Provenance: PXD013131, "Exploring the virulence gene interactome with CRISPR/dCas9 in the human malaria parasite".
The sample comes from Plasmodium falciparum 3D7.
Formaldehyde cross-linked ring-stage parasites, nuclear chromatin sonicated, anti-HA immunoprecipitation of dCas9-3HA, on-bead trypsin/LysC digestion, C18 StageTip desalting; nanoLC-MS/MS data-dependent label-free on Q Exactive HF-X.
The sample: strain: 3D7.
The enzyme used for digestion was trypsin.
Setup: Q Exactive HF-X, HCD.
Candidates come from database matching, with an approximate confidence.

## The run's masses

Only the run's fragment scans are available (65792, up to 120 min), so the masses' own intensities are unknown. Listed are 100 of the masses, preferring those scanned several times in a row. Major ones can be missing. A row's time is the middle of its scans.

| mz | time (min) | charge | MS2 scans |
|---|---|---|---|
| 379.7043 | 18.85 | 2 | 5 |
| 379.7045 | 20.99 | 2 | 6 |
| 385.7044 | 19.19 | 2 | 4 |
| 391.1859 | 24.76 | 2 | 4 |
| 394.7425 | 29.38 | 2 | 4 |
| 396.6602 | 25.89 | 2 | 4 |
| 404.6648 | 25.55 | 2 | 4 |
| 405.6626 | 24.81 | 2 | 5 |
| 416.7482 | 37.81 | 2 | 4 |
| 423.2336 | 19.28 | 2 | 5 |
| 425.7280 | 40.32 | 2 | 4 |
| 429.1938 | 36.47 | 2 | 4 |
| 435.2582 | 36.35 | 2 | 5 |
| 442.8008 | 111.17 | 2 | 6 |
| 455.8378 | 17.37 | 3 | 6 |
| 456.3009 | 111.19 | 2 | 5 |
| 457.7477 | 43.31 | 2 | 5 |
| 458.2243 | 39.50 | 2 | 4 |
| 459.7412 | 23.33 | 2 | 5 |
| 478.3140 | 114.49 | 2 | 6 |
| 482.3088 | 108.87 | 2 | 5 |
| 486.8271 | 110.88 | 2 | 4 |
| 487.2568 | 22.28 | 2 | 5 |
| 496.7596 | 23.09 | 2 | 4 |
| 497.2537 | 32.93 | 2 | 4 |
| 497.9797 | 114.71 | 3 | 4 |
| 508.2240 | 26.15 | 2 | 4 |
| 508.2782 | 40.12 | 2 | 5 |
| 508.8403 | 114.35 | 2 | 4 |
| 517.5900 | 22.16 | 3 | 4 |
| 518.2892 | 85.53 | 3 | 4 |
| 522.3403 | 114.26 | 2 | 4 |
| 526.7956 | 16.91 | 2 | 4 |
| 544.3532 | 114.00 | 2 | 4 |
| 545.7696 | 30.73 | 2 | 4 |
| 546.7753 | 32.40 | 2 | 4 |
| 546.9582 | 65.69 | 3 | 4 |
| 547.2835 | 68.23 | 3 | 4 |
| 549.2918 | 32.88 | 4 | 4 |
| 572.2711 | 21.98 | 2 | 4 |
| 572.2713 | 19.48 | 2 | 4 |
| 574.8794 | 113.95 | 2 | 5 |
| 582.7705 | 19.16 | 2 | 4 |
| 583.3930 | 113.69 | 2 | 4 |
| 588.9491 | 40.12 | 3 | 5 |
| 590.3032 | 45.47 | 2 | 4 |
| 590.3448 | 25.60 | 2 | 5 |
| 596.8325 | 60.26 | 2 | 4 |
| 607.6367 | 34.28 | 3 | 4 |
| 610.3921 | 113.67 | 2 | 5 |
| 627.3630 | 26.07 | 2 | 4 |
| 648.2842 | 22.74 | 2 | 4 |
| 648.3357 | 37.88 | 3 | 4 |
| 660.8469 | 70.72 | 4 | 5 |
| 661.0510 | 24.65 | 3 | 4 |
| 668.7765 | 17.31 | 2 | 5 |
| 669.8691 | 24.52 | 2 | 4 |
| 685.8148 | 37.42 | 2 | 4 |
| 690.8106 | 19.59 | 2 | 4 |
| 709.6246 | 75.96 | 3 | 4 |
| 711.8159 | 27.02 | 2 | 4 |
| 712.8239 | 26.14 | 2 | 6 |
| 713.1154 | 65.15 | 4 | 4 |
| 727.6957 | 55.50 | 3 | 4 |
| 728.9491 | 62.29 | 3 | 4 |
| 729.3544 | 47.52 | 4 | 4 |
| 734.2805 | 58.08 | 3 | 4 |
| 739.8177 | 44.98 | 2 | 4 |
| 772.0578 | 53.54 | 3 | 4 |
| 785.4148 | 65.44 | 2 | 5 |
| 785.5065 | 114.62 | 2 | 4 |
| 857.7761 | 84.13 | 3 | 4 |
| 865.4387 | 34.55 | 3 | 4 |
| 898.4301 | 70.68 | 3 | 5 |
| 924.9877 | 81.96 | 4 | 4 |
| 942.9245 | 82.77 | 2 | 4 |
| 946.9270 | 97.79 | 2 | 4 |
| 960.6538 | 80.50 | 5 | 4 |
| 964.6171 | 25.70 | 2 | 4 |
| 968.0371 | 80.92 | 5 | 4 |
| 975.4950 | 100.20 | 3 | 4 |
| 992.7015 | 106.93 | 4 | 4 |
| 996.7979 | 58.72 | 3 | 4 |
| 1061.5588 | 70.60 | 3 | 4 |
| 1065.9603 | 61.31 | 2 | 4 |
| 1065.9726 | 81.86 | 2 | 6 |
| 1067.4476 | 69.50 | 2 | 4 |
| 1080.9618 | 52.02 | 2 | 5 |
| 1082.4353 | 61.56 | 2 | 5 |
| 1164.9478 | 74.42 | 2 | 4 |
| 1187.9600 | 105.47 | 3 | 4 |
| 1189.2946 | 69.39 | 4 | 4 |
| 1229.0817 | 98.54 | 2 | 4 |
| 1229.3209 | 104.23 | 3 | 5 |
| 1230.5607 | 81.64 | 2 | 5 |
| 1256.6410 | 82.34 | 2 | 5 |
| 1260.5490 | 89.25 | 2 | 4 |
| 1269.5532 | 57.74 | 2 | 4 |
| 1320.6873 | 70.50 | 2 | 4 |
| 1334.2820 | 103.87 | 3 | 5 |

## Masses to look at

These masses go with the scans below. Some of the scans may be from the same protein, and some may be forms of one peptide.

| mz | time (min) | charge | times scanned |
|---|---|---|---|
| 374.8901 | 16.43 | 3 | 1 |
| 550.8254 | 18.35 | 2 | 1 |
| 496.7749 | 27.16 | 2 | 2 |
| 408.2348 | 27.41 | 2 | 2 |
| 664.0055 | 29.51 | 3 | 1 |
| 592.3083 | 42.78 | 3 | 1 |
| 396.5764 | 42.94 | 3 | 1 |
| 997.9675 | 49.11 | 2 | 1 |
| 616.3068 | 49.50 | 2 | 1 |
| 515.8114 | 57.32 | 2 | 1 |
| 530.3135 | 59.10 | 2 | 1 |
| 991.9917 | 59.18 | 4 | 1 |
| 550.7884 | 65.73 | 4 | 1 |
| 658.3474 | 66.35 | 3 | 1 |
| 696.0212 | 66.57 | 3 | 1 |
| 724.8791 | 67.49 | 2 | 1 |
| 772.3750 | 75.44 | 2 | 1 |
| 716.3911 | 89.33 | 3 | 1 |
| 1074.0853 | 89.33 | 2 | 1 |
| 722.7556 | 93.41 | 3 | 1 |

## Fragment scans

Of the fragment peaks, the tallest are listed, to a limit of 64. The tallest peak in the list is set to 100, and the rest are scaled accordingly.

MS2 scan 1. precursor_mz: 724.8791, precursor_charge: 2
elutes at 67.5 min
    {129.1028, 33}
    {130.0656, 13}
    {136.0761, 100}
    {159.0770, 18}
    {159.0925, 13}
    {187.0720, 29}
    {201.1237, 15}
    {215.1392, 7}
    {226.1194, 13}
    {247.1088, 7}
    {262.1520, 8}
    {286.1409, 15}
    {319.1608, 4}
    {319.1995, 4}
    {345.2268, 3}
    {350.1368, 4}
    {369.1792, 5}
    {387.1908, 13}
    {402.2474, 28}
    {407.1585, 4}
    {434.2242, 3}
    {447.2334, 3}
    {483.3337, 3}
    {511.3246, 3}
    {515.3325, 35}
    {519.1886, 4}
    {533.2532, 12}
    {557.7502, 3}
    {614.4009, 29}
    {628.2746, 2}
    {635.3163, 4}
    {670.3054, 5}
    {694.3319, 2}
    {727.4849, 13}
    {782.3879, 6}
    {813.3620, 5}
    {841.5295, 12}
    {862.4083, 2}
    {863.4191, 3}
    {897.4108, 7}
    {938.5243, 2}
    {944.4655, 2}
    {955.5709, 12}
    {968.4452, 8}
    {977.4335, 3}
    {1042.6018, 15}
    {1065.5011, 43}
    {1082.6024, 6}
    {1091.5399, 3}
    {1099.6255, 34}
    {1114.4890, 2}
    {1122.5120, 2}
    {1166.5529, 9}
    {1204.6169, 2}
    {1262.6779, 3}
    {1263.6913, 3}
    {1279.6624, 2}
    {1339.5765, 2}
Peak annotations:
345.2268 y3
402.2474 y4
515.3325 y5
614.4009 y6
727.4849 y7
841.5295 y8
955.5709 y9
1042.6018 y10
1099.6255 y11
187.0720 b2
350.1368 b3
407.1585 b4
1082.6024 y11-NH3
159.0770 a2
136.0761 imm Y
Peptide: DAYGSNNLVLGGLR
Confidence in the match: secure
Protein: Nucleus export protein BRR6, putative (PF3D7_1223200, Q8I5I4)

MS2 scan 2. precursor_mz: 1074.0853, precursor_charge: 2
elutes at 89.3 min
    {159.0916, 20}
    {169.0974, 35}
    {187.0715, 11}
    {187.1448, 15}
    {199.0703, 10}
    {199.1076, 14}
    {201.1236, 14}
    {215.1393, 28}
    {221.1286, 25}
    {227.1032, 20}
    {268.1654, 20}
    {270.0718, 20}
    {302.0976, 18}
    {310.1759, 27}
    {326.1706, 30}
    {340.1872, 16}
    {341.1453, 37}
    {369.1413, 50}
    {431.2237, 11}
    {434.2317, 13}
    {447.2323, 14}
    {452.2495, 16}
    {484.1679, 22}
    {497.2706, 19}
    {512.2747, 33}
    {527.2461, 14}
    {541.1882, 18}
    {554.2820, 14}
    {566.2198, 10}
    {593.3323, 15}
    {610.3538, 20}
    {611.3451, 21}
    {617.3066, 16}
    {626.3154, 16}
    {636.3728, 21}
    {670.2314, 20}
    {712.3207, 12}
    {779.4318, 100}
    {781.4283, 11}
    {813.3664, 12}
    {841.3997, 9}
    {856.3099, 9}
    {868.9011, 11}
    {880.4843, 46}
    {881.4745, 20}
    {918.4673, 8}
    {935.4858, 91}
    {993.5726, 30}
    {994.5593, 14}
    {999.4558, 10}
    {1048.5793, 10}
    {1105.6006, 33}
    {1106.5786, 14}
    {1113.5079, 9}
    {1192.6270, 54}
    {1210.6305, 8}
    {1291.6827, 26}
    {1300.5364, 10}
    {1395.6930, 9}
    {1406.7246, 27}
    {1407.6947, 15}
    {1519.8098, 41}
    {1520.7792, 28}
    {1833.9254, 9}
Peak annotations:
310.1759 y2
636.3728 y5
935.4858 y8
1048.5793 y9
1105.6006 y10
1192.6270 y11
1291.6827 y12
1406.7246 y13
1519.8098 y14
215.1393 b2
918.4673 y8-NH3
512.2747 b5-NH3
610.3538 b6-H2O
611.3451 b6-NH3
187.1448 a2
268.1654 internal GLP
527.2461 internal PSDNI
626.3154 internal PSDNIV
Peptide: ITLNSVLDVSGLPSDNIVYK
Confidence in the match: secure
Protein: Replication factor C subunit 2, putative (PF3D7_0218000, O96260)

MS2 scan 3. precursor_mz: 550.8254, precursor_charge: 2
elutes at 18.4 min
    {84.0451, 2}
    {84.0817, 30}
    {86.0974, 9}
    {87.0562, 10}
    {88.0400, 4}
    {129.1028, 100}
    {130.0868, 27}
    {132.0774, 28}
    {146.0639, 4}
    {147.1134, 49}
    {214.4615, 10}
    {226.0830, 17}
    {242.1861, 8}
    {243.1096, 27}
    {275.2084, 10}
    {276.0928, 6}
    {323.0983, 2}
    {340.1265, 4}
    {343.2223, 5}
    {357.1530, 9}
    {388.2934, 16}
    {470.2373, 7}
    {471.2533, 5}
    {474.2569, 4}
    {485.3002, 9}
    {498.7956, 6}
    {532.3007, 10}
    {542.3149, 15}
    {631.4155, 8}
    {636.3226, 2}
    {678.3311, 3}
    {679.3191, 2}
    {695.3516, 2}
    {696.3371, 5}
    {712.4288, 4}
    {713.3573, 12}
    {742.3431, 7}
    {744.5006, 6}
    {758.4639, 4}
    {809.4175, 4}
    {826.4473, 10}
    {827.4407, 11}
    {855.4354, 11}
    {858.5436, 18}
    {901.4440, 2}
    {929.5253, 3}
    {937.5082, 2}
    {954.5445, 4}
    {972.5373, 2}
Peak annotations:
147.1134 y1
275.2084 y2
388.2934 y3
631.4155 y5
744.5006 y6
858.5436 y7
243.1096 b2
357.1530 b3
470.2373 b4
713.3573 b6
826.4473 b7
954.5445 b8
129.1028 y1-H2O
130.0868 y1-NH3
226.0830 b2-NH3
340.1265 b3-NH3
695.3516 b6-H2O
696.3371 b6-NH3
809.4175 b7-NH3
937.5082 b8-NH3
87.0562 a1
542.3149 prec-NH3^2
242.1861 internal LK
84.0451 imm Q-NH3
84.0817 imm K-NH3
86.0974 imm L/I
88.0400 imm D
Peptide: NQNLKDLKK
Confidence in the match: secure
Protein: Peroxiredoxin (PF3D7_1027300, Q8IJD0)

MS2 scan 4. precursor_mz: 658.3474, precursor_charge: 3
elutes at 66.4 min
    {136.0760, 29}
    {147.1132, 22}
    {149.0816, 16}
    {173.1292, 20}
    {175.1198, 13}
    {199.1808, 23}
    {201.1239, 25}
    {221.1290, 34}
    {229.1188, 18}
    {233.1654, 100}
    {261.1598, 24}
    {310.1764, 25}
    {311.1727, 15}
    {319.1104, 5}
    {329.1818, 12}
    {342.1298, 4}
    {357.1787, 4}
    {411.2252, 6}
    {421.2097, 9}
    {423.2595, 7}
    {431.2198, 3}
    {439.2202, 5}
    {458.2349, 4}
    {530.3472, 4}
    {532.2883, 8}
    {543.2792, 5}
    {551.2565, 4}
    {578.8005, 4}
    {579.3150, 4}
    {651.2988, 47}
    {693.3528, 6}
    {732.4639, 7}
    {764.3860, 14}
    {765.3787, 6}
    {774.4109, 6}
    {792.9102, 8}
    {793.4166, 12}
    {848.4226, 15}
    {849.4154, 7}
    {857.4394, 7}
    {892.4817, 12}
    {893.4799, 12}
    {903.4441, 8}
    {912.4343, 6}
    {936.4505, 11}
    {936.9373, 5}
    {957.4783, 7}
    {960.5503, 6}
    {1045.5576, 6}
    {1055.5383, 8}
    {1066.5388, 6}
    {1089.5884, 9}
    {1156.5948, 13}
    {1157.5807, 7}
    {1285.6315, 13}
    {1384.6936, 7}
Peak annotations:
147.1132 y1
310.1764 y2
439.2202 y3
651.2988 y5
764.3860 y6
892.4817 y7
1055.5383 y8
1156.5948 y9
578.8005 y9^2
1285.6315 y10
1384.6936 y11
792.9102 y13^2
261.1598 b2
421.2097 y3-H2O
848.4226 y14-NH3^2
458.2349 b4-H2O
233.1654 a2
173.1292 internal SI-CO
201.1239 internal SI
229.1188 internal VE
311.1727 internal IQS-H2O
329.1818 internal IQS
342.1298 internal PDE
136.0760 imm Y
793.4166 y13^2+i
893.4799 y7+i
Peptide: FIQSIVETYKIPDEYK
Confidence in the match: secure
Protein: Plasmodium RESA N-terminal domain-containing protein (PF3D7_0936800, Q8I2F2)

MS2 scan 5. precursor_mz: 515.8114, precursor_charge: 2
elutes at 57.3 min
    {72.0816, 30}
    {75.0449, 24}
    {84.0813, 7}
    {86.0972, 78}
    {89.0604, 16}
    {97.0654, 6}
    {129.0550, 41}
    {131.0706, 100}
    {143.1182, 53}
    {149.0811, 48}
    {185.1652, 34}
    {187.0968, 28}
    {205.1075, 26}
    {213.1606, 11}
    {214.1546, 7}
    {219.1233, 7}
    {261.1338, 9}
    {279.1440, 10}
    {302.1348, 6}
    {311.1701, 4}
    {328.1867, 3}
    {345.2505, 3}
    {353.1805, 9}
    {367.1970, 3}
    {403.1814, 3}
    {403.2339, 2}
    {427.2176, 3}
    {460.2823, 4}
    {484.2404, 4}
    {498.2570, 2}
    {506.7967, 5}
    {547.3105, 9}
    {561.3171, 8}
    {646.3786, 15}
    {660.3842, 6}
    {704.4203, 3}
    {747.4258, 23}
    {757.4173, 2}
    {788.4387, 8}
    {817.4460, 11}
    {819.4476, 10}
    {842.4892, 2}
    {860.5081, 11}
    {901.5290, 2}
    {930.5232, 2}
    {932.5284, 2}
Peak annotations:
345.2505 y3
460.2823 y4
547.3105 y5
646.3786 y6
747.4258 y7
860.5081 y8
143.1182 a2
302.1348 internal VSD
403.1814 internal TVSD
72.0816 imm V
84.0813 imm K-NH3
86.0972 imm L/I
Peptide: GILTVSDVVK
Confidence in the match: secure
Protein: 60 kDa chaperonin (PF3D7_1232100, Q8I0V3)
Another precursor seems to contribute: VLDELTLTK, charge 2, m/z 516.30; its peaks: b2 213.1606, b3 328.1867, y6 704.4203, y7 819.4476, y8 932.5284

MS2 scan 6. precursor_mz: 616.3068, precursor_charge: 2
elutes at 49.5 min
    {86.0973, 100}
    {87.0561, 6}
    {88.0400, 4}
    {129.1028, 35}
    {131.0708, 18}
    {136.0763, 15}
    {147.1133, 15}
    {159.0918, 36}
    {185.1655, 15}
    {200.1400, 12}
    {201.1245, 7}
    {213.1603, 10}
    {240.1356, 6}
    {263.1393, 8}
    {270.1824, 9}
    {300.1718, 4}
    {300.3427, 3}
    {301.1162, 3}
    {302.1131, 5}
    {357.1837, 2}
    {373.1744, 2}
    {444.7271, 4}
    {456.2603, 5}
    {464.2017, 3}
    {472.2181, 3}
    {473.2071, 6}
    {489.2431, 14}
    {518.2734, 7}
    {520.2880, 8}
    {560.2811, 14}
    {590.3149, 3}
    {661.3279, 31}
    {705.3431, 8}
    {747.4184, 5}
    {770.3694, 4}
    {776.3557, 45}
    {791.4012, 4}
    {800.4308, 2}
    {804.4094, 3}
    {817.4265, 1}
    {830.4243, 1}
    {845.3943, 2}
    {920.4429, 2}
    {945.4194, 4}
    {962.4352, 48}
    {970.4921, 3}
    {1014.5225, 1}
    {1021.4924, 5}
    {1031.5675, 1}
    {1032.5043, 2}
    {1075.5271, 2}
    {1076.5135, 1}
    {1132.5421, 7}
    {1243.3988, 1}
Peak annotations:
489.2431 y4
560.2811 y5
661.3279 y6
776.3557 y7
962.4352 y8
1075.5271 y9
1132.5421 y10
270.1824 b3
456.2603 b4
472.2181 y4-NH3
473.2071 y8-NH3^2
129.1028 a2
300.1718 internal IW
302.1131 internal WD
86.0973 imm L/I
88.0400 imm D
159.0918 imm W
Peptide: VGIWDTAGQER
Confidence in the match: secure
Protein: Ras-related protein Rab-18 (PF3D7_0807300, Q7K6B0)

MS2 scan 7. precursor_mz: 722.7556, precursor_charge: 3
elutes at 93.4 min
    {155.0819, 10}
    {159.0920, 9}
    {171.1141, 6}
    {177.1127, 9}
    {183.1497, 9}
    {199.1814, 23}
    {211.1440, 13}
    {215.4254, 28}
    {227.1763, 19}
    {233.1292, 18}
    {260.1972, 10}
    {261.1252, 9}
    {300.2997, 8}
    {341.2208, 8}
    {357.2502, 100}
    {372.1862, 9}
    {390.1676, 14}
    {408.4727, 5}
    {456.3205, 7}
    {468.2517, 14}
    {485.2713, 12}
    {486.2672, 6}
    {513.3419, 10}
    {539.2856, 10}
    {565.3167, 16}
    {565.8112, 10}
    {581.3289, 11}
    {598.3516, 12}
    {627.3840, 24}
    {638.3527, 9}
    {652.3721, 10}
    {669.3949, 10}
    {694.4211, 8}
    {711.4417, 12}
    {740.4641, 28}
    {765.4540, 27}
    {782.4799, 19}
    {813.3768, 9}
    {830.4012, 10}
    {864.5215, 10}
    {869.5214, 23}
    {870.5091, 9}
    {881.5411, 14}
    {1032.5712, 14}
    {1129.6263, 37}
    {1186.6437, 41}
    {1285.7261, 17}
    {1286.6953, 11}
Peak annotations:
260.1972 y2
357.2502 y3
456.3205 y4
513.3419 y5
627.3840 y6
740.4641 y7
869.5214 y8
1032.5712 y9
1129.6263 y10
565.3167 y10^2
1186.6437 y11
1285.7261 y12
227.1763 b2
341.2208 b3
485.2713 b5
598.3516 b6
711.4417 b7
782.4799 b8
881.5411 b9
468.2517 b5-NH3
581.3289 b6-NH3
694.4211 b7-NH3
765.4540 b8-NH3
864.5215 b9-NH3
199.1814 a2
155.0819 internal GP
171.1141 internal GL
183.1497 internal PL-CO
211.1440 internal PL
233.1292 internal PY-CO
261.1252 internal PY
372.1862 internal LNSG
390.1676 internal PYE
Peptide: ILNSGLLAVVGPYEINGVPLK
Confidence in the match: secure
Protein: 60S ribosomal protein L6, putative (PF3D7_1338200, A0A5K1K8V8)

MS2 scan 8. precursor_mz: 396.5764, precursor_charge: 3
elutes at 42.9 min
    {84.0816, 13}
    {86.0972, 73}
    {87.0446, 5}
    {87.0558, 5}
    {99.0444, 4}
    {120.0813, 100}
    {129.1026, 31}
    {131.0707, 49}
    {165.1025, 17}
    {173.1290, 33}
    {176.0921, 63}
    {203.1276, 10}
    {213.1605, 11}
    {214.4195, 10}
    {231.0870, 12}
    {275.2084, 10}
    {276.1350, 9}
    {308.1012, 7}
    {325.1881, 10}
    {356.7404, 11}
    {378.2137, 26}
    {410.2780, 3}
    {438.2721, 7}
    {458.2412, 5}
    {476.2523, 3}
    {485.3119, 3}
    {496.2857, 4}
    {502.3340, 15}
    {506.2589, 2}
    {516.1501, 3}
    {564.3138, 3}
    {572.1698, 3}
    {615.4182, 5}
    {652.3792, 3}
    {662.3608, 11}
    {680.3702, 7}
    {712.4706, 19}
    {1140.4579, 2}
Peak annotations:
275.2084 y2
502.3340 y4
615.4182 y5
712.4706 y6
356.7404 y6^2
276.1350 b2
476.2523 b4
129.1026 y1-H2O
485.3119 y4-NH3
458.2412 b4-H2O
325.1881 internal PIN
438.2721 internal IPIN
84.0816 imm K-NH3
86.0972 imm L/I
87.0558 imm N
120.0813 imm F
Peptide: FQSIPINIKK
Confidence in the match: secure
Protein: Replication factor C subunit 2, putative (PF3D7_0218000, O96260)

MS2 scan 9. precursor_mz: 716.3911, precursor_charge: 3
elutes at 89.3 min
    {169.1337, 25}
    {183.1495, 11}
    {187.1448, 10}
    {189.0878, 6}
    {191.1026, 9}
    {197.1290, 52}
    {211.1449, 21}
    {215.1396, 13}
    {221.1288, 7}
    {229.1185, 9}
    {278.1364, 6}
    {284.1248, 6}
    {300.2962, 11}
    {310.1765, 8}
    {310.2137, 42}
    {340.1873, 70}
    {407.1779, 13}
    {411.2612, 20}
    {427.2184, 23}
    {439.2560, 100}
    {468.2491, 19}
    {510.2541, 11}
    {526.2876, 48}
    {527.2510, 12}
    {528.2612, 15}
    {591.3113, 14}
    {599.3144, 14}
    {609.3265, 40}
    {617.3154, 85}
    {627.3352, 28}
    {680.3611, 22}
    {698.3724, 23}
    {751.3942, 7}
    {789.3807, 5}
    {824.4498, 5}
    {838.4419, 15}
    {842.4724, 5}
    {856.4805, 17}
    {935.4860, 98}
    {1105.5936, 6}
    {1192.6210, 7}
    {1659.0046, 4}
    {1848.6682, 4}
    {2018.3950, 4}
Same neutral mass as scan 2, at another charge and at about the same time. Shared peaks include scan 2's b2, y2, y8, y10 and y11.
Peak annotations:
310.1765 y2
751.3942 y6
838.4419 y7
935.4860 y8
468.2491 y8^2
1105.5936 y10
1192.6210 y11
215.1396 b2
856.4805 b8
197.1290 b2-H2O
310.2137 b3-H2O
187.1448 a2
527.2510 internal PSDNI
Peptide: ITLNSVLDVSGLPSDNIVYK
Confidence in the match: probable
Protein: Replication factor C subunit 2, putative (PF3D7_0218000, O96260)

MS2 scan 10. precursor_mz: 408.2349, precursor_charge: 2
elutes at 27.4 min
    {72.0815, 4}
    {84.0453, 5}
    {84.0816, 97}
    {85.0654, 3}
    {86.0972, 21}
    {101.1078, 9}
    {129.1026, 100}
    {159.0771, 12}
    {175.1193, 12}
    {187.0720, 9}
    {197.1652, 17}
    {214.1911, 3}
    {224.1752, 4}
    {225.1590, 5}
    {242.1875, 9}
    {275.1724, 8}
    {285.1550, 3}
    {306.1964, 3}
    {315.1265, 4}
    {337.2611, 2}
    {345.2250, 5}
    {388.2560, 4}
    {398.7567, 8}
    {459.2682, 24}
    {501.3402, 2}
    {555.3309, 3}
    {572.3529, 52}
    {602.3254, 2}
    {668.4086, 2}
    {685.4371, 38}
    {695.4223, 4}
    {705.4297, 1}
Peak annotations:
275.1724 y2
388.2560 y3
501.3402 y4
187.0720 b2
315.1265 b3
129.1026 y1-H2O
159.0771 a2
84.0453 imm Q-NH3
84.0816 imm K-NH3
86.0972 imm L/I
101.1078 imm K
Peptide: DAQILQK
Confidence in the match: probable
Protein: EMP1 protein (A0A5P1A2K5)

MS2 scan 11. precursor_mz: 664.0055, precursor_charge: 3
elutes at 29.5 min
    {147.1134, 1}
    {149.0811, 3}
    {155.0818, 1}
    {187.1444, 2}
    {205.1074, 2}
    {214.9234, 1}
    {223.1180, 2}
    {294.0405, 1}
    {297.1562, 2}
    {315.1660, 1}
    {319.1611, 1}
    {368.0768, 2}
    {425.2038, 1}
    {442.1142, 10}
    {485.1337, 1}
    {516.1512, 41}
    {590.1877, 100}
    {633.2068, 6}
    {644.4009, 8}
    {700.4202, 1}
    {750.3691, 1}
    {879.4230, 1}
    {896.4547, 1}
Peak annotations:
147.1134 y1
750.3691 y6
879.4230 y7
425.2038 b4-NH3
Peptide: QAELFKEKHEEFVNNK
Confidence in the match: uncertain
Protein: Peroxiredoxin (PF3D7_1027300, Q8IJD0), if the peptide is right

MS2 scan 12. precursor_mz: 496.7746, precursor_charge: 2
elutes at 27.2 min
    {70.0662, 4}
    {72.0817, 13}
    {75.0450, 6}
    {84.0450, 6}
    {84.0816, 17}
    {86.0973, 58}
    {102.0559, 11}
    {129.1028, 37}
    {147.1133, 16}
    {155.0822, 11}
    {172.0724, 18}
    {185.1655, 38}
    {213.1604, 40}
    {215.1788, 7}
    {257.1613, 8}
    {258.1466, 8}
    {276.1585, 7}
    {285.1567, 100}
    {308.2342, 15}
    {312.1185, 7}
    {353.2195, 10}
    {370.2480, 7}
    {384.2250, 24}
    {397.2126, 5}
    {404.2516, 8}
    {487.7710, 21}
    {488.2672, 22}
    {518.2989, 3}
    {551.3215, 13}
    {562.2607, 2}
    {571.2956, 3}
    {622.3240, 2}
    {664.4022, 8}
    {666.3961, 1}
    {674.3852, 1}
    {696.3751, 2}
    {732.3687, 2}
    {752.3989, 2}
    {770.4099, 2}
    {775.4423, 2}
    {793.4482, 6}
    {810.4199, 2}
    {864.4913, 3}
Peak annotations:
147.1133 y1
276.1585 y2
404.2516 y3
551.3215 y4
664.4022 y5
793.4482 y6
864.4913 y7
129.1028 y1-H2O
258.1466 y2-H2O
775.4423 y6-H2O
312.1185 b3-NH3
571.2956 b5-H2O
487.7710 prec-H2O^2
488.2672 prec-NH3^2
518.2989 internal ELFK
84.0450 imm E-H2O
84.0816 imm K-NH3
86.0973 imm L/I
102.0559 imm E
Peptide: QAELFKEK
Confidence in the match: secure
Protein: Peroxiredoxin (PF3D7_1027300, Q8IJD0)

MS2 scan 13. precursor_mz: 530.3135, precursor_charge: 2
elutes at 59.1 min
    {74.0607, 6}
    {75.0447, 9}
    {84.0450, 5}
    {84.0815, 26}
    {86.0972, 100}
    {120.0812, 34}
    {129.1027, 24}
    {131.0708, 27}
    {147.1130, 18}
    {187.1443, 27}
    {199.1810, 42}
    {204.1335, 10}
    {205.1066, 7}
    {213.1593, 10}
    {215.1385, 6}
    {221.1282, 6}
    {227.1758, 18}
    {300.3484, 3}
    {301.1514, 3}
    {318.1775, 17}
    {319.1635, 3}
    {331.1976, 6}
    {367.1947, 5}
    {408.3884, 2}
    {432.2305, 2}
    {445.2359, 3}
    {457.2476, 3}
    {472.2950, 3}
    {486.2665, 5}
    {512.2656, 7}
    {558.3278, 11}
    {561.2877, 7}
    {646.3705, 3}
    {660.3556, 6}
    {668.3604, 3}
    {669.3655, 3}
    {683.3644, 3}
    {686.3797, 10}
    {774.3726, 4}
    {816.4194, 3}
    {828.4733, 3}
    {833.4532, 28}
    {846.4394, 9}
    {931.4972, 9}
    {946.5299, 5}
Peak annotations:
147.1130 y1
331.1976 y3
445.2359 y4
558.3278 y5
686.3797 y6
833.4532 y7
946.5299 y8
227.1758 b2
129.1027 y1-H2O
668.3604 y6-H2O
669.3655 y6-NH3
816.4194 y7-NH3
199.1810 a2
84.0450 imm Q-NH3
84.0815 imm K-NH3
86.0972 imm L/I
120.0812 imm F
Peptide: LLFQLNSPK
Confidence in the match: secure
Protein: U5 small nuclear ribonucleoprotein 40 kDa protein, putative (PF3D7_0822800, C0H4X1)

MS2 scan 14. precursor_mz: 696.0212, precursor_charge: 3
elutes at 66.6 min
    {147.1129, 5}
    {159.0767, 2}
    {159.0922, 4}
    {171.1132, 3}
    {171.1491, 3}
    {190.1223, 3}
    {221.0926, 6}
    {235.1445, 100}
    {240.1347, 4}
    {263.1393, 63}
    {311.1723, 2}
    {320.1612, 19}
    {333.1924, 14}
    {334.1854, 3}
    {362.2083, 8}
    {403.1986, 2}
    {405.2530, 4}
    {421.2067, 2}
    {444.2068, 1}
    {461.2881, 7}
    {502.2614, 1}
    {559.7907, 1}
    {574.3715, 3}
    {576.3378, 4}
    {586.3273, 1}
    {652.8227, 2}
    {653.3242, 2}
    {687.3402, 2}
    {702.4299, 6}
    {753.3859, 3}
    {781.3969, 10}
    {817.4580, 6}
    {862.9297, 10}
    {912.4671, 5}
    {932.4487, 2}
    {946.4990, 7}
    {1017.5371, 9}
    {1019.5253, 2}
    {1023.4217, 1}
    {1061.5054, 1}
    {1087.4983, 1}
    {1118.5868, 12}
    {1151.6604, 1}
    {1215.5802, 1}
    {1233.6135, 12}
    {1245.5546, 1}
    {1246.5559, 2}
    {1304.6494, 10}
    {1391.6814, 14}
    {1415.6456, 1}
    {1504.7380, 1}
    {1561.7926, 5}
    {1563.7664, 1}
Peak annotations:
147.1129 y1
333.1924 y2
461.2881 y3
574.3715 y4
702.4299 y5
817.4580 y6
946.4990 y7
1017.5371 y8
1118.5868 y9
559.7907 y9^2
1233.6135 y10
1304.6494 y11
652.8227 y11^2
1391.6814 y12
1561.7926 y14
781.3969 y14^2
862.9297 y15^2
912.4671 y16^2
263.1393 b2
362.2083 b3
687.3402 y12-H2O^2
235.1445 a2
159.0767 internal SA
171.1132 internal GL
221.0926 internal YG
320.1612 internal VYG
421.2067 internal YGLS
159.0922 imm W
653.3242 y11^2+i
Peptide: YVVYGLSADTAEDQLKWK
Confidence in the match: secure
Protein: Peroxiredoxin (PF3D7_1027300, Q8IJD0)

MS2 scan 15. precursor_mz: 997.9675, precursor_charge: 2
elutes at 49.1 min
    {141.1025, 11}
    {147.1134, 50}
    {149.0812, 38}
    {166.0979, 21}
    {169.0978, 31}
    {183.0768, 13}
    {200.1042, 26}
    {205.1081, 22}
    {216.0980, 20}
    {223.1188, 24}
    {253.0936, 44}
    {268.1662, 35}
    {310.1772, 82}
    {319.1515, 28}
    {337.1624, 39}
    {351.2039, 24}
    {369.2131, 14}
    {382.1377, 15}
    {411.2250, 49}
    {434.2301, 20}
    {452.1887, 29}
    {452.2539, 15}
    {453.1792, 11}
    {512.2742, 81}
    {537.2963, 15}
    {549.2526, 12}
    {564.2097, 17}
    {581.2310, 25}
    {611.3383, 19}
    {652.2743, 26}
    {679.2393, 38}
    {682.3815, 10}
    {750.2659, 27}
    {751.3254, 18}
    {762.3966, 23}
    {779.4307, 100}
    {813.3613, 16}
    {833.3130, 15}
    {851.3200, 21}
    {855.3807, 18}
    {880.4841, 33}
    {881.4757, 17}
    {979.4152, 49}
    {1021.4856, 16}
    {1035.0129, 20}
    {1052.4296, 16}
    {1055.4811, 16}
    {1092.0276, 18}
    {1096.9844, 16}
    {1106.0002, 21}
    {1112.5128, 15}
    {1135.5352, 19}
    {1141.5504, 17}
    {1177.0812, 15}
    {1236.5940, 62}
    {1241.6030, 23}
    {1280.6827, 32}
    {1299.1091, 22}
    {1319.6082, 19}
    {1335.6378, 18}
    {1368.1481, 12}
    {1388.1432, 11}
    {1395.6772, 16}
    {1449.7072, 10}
Peak annotations:
147.1134 y1
310.1772 y2
537.2963 y4
1021.4856 y8
1135.5352 y9
1236.5940 y10
1335.6378 y11
1449.7072 y12
216.0980 b2
Peptide: TNNNTNVTNTGYYNLYK with an M+1 precursor
Confidence in the match: secure
Protein: Uncharacterized protein (PF3D7_1308000, C0H5A5)

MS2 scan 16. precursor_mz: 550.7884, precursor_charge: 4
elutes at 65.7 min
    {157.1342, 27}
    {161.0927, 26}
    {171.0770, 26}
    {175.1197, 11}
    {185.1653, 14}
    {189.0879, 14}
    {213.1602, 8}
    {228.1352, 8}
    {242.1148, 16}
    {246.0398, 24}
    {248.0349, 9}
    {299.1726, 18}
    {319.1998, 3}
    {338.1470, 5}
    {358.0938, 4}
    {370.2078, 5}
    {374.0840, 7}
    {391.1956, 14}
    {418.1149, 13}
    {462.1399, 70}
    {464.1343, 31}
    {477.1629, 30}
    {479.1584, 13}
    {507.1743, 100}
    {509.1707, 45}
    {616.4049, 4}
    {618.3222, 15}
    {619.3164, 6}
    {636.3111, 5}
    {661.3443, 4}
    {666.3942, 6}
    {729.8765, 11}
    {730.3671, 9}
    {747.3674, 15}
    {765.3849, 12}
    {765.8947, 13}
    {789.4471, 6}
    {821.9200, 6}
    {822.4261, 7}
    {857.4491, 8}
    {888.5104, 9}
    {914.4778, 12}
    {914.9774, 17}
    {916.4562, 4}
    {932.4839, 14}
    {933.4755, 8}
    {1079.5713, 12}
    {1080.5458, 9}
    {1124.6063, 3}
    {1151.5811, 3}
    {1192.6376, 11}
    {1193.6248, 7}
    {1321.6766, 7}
Peak annotations:
175.1197 y1
391.1956 y3
618.3222 y5
747.3674 y6
932.4839 y8
1192.6376 y10
1321.6766 y11
661.3443 y11^2
729.8765 y12^2
765.3849 y13^2
857.4491 y15^2
914.4778 y16^2
189.0879 b2
171.0770 b2-H2O
242.1148 b3-H2O
161.0927 a2
299.1726 internal AIN
338.1470 internal AHE
370.2078 internal AINA
914.9774 y16^2+i
Peptide: TSAINALAHELFGKENISER
Confidence in the match: secure
Protein: Replication factor C subunit 2, putative (PF3D7_0218000, O96260)

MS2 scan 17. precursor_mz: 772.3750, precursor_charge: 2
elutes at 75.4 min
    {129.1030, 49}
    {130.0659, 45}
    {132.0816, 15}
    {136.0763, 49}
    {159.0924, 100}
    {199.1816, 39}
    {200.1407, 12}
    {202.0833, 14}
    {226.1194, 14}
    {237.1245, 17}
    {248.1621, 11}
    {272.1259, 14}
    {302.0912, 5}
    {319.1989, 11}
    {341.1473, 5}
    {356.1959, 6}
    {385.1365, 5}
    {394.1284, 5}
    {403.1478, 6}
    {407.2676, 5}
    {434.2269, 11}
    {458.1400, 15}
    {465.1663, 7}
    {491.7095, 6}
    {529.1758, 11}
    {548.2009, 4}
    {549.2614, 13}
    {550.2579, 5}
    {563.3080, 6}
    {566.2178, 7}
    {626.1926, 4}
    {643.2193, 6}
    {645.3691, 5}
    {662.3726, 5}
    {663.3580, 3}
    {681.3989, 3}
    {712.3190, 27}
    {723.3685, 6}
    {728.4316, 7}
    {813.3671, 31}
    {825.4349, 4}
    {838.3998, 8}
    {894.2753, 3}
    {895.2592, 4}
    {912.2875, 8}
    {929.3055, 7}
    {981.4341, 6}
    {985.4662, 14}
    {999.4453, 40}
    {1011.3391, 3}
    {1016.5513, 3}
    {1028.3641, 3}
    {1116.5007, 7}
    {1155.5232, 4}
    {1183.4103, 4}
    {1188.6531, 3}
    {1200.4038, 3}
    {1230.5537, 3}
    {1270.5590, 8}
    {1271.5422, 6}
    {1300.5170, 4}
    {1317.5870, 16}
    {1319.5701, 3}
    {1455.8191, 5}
Peak annotations:
407.2676 y3
723.3685 y6
838.3998 y7
985.4662 y8
1116.5007 y9
1230.5537 y10
1317.5870 y11
129.1030 y1-H2O
199.1816 a2
Peptide: LISNMFDNSDFIK
Confidence in the match: probable
Protein: Ubiquitin-like protein, putative (PF3D7_1132000, Q8II45)

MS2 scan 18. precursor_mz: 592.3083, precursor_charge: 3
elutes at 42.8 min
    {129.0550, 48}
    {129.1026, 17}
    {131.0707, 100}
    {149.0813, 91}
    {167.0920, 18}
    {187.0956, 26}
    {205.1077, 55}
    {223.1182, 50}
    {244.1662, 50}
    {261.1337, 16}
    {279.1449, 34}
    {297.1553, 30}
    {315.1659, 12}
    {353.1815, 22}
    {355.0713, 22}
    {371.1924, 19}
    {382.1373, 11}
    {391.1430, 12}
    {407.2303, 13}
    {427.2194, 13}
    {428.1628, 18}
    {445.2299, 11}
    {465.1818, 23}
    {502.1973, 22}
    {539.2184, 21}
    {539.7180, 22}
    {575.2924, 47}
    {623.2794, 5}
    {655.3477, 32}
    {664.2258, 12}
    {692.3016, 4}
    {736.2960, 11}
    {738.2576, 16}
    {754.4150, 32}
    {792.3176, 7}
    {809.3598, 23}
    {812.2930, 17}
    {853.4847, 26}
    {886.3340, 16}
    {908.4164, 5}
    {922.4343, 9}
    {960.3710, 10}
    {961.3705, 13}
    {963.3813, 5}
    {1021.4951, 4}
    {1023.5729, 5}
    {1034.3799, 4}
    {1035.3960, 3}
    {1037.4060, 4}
Peak annotations:
244.1662 y2
407.2303 y3
655.3477 y5
754.4150 y6
853.4847 y7
1023.5729 y9
623.2794 b5
809.3598 b7
922.4343 b8
1021.4951 b9
129.1026 y1-H2O
792.3176 b7-NH3
Peptide: HKENNEGIVVFTYPK
Confidence in the match: secure
Protein: Peroxiredoxin (PF3D7_1027300, Q8IJD0)

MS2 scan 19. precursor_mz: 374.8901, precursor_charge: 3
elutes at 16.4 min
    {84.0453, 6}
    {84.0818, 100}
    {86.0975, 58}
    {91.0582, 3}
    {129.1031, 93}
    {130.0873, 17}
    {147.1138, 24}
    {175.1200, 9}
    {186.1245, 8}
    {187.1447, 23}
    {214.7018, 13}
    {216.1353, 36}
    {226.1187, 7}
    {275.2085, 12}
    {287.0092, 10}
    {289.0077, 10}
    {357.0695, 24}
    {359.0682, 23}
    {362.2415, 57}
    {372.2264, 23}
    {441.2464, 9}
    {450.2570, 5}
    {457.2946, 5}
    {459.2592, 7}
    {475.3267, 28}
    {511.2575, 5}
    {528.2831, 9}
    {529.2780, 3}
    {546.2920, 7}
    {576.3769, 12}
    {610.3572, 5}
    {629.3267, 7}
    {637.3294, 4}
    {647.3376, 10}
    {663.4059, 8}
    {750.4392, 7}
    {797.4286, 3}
Peak annotations:
147.1138 y1
275.2085 y2
362.2415 y3
475.3267 y4
576.3769 y5
663.4059 y6
750.4392 y7
186.1245 b2
372.2264 b4
459.2592 b5
546.2920 b6
647.3376 b7
129.1031 y1-H2O
130.0873 y1-NH3
441.2464 b5-H2O
528.2831 b6-H2O
629.3267 b7-H2O
216.1353 internal SK
84.0818 imm K-NH3
86.0975 imm L/I
Peptide: KGSVSSTISKK with an M+1 precursor
Confidence in the match: secure
Protein: Peroxiredoxin (PF3D7_1027300, Q8IJD0)

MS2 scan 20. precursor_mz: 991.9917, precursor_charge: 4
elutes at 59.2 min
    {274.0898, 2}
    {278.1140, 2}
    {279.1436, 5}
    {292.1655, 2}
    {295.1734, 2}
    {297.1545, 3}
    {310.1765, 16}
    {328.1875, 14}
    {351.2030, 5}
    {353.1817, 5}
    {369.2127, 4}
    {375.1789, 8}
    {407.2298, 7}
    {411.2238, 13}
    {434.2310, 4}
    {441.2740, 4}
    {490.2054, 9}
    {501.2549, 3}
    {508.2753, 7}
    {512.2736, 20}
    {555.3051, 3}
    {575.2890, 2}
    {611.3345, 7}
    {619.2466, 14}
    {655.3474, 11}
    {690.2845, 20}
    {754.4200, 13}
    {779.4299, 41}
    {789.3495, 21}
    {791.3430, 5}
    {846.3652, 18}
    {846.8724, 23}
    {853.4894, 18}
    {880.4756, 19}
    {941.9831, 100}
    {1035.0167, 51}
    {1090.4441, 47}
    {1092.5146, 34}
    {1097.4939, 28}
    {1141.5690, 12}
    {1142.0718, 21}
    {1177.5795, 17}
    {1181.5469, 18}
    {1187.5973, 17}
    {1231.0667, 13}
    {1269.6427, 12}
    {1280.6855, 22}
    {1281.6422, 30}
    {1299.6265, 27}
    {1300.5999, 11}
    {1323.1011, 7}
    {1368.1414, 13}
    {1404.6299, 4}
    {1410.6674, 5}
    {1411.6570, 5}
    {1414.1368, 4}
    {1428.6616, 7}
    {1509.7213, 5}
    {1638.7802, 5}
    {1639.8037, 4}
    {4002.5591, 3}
Against scan 18, this peptide measures about 2190.03 Da heavier. The peaks in common include scan 18's y3, y5, y6 and y7.
Peak annotations:
407.2298 y3
508.2753 y4
655.3474 y5
754.4200 y6
853.4894 y7
1187.5973 y20^2
328.1875 b3
441.2740 b4
555.3051 b5
1428.6616 b13
310.1765 b3-H2O
1410.6674 b13-H2O
1411.6570 b13-NH3
Peptide: VEVLNHNGETTSFYNEVEKHKENNEGIVVFTYPK
Confidence in the match: probable
Protein: Peroxiredoxin (PF3D7_1027300, Q8IJD0)

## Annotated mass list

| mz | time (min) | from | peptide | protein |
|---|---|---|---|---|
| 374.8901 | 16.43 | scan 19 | KGSVSSTISKK with an M+1 precursor | Peroxiredoxin (Q8IJD0) |
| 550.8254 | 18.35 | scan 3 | NQNLKDLKK | Peroxiredoxin (Q8IJD0) |
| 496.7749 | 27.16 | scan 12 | QAELFKEK | Peroxiredoxin (Q8IJD0) |
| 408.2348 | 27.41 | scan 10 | DAQILQK | EMP1 protein (A0A5P1A2K5) |
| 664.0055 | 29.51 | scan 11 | QAELFKEKHEEFVNNK (uncertain) | Peroxiredoxin (Q8IJD0), if the peptide is right |
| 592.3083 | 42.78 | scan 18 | HKENNEGIVVFTYPK | Peroxiredoxin (Q8IJD0) |
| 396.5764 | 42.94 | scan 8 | FQSIPINIKK | Replication factor C subunit 2, putative (O96260) |
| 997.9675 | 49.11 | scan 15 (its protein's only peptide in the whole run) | TNNNTNVTNTGYYNLYK with an M+1 precursor | Uncharacterized protein (C0H5A5) (rests on one peptide) |
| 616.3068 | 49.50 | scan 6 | VGIWDTAGQER | Ras-related protein Rab-18 (Q7K6B0) |
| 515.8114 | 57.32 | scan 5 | GILTVSDVVK | 60 kDa chaperonin (Q8I0V3) |
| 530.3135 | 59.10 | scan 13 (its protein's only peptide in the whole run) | LLFQLNSPK | U5 small nuclear ribonucleoprotein 40 kDa protein, putative (C0H4X1) (rests on one peptide) |
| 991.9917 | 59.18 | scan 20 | VEVLNHNGETTSFYNEVEKHKENNEGIVVFTYPK | Peroxiredoxin (Q8IJD0) |
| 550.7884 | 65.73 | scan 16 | TSAINALAHELFGKENISER | Replication factor C subunit 2, putative (O96260) |
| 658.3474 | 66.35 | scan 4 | FIQSIVETYKIPDEYK | Plasmodium RESA N-terminal domain-containing protein (Q8I2F2) |
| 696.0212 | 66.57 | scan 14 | YVVYGLSADTAEDQLKWK | Peroxiredoxin (Q8IJD0) |
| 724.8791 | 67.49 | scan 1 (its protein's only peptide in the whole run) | DAYGSNNLVLGGLR | Nucleus export protein BRR6, putative (Q8I5I4) (rests on one peptide) |
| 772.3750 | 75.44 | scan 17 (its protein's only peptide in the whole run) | LISNMFDNSDFIK | Ubiquitin-like protein, putative (Q8II45) (rests on one peptide) |
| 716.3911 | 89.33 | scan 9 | ITLNSVLDVSGLPSDNIVYK | Replication factor C subunit 2, putative (O96260) |
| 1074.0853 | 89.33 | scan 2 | ITLNSVLDVSGLPSDNIVYK | Replication factor C subunit 2, putative (O96260) |
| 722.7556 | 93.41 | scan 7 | ILNSGLLAVVGPYEINGVPLK | 60S ribosomal protein L6, putative (A0A5K1K8V8) |

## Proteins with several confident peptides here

- Scans 2, 8, 9 and 16: 3 peptides of Replication factor C subunit 2, putative (PF3D7_0218000, O96260). These scans cover residues 51-70, 168-177 and 224-243 of its 330 residues.
- Scans 3, 12, 14, 18, 19 and 20: 6 peptides of Peroxiredoxin (PF3D7_1027300, Q8IJD0). These scans cover residues 17-50, 59-66, 75-92, 224-234 and 310-318 of its 393 residues. Scan 11 may belong here too.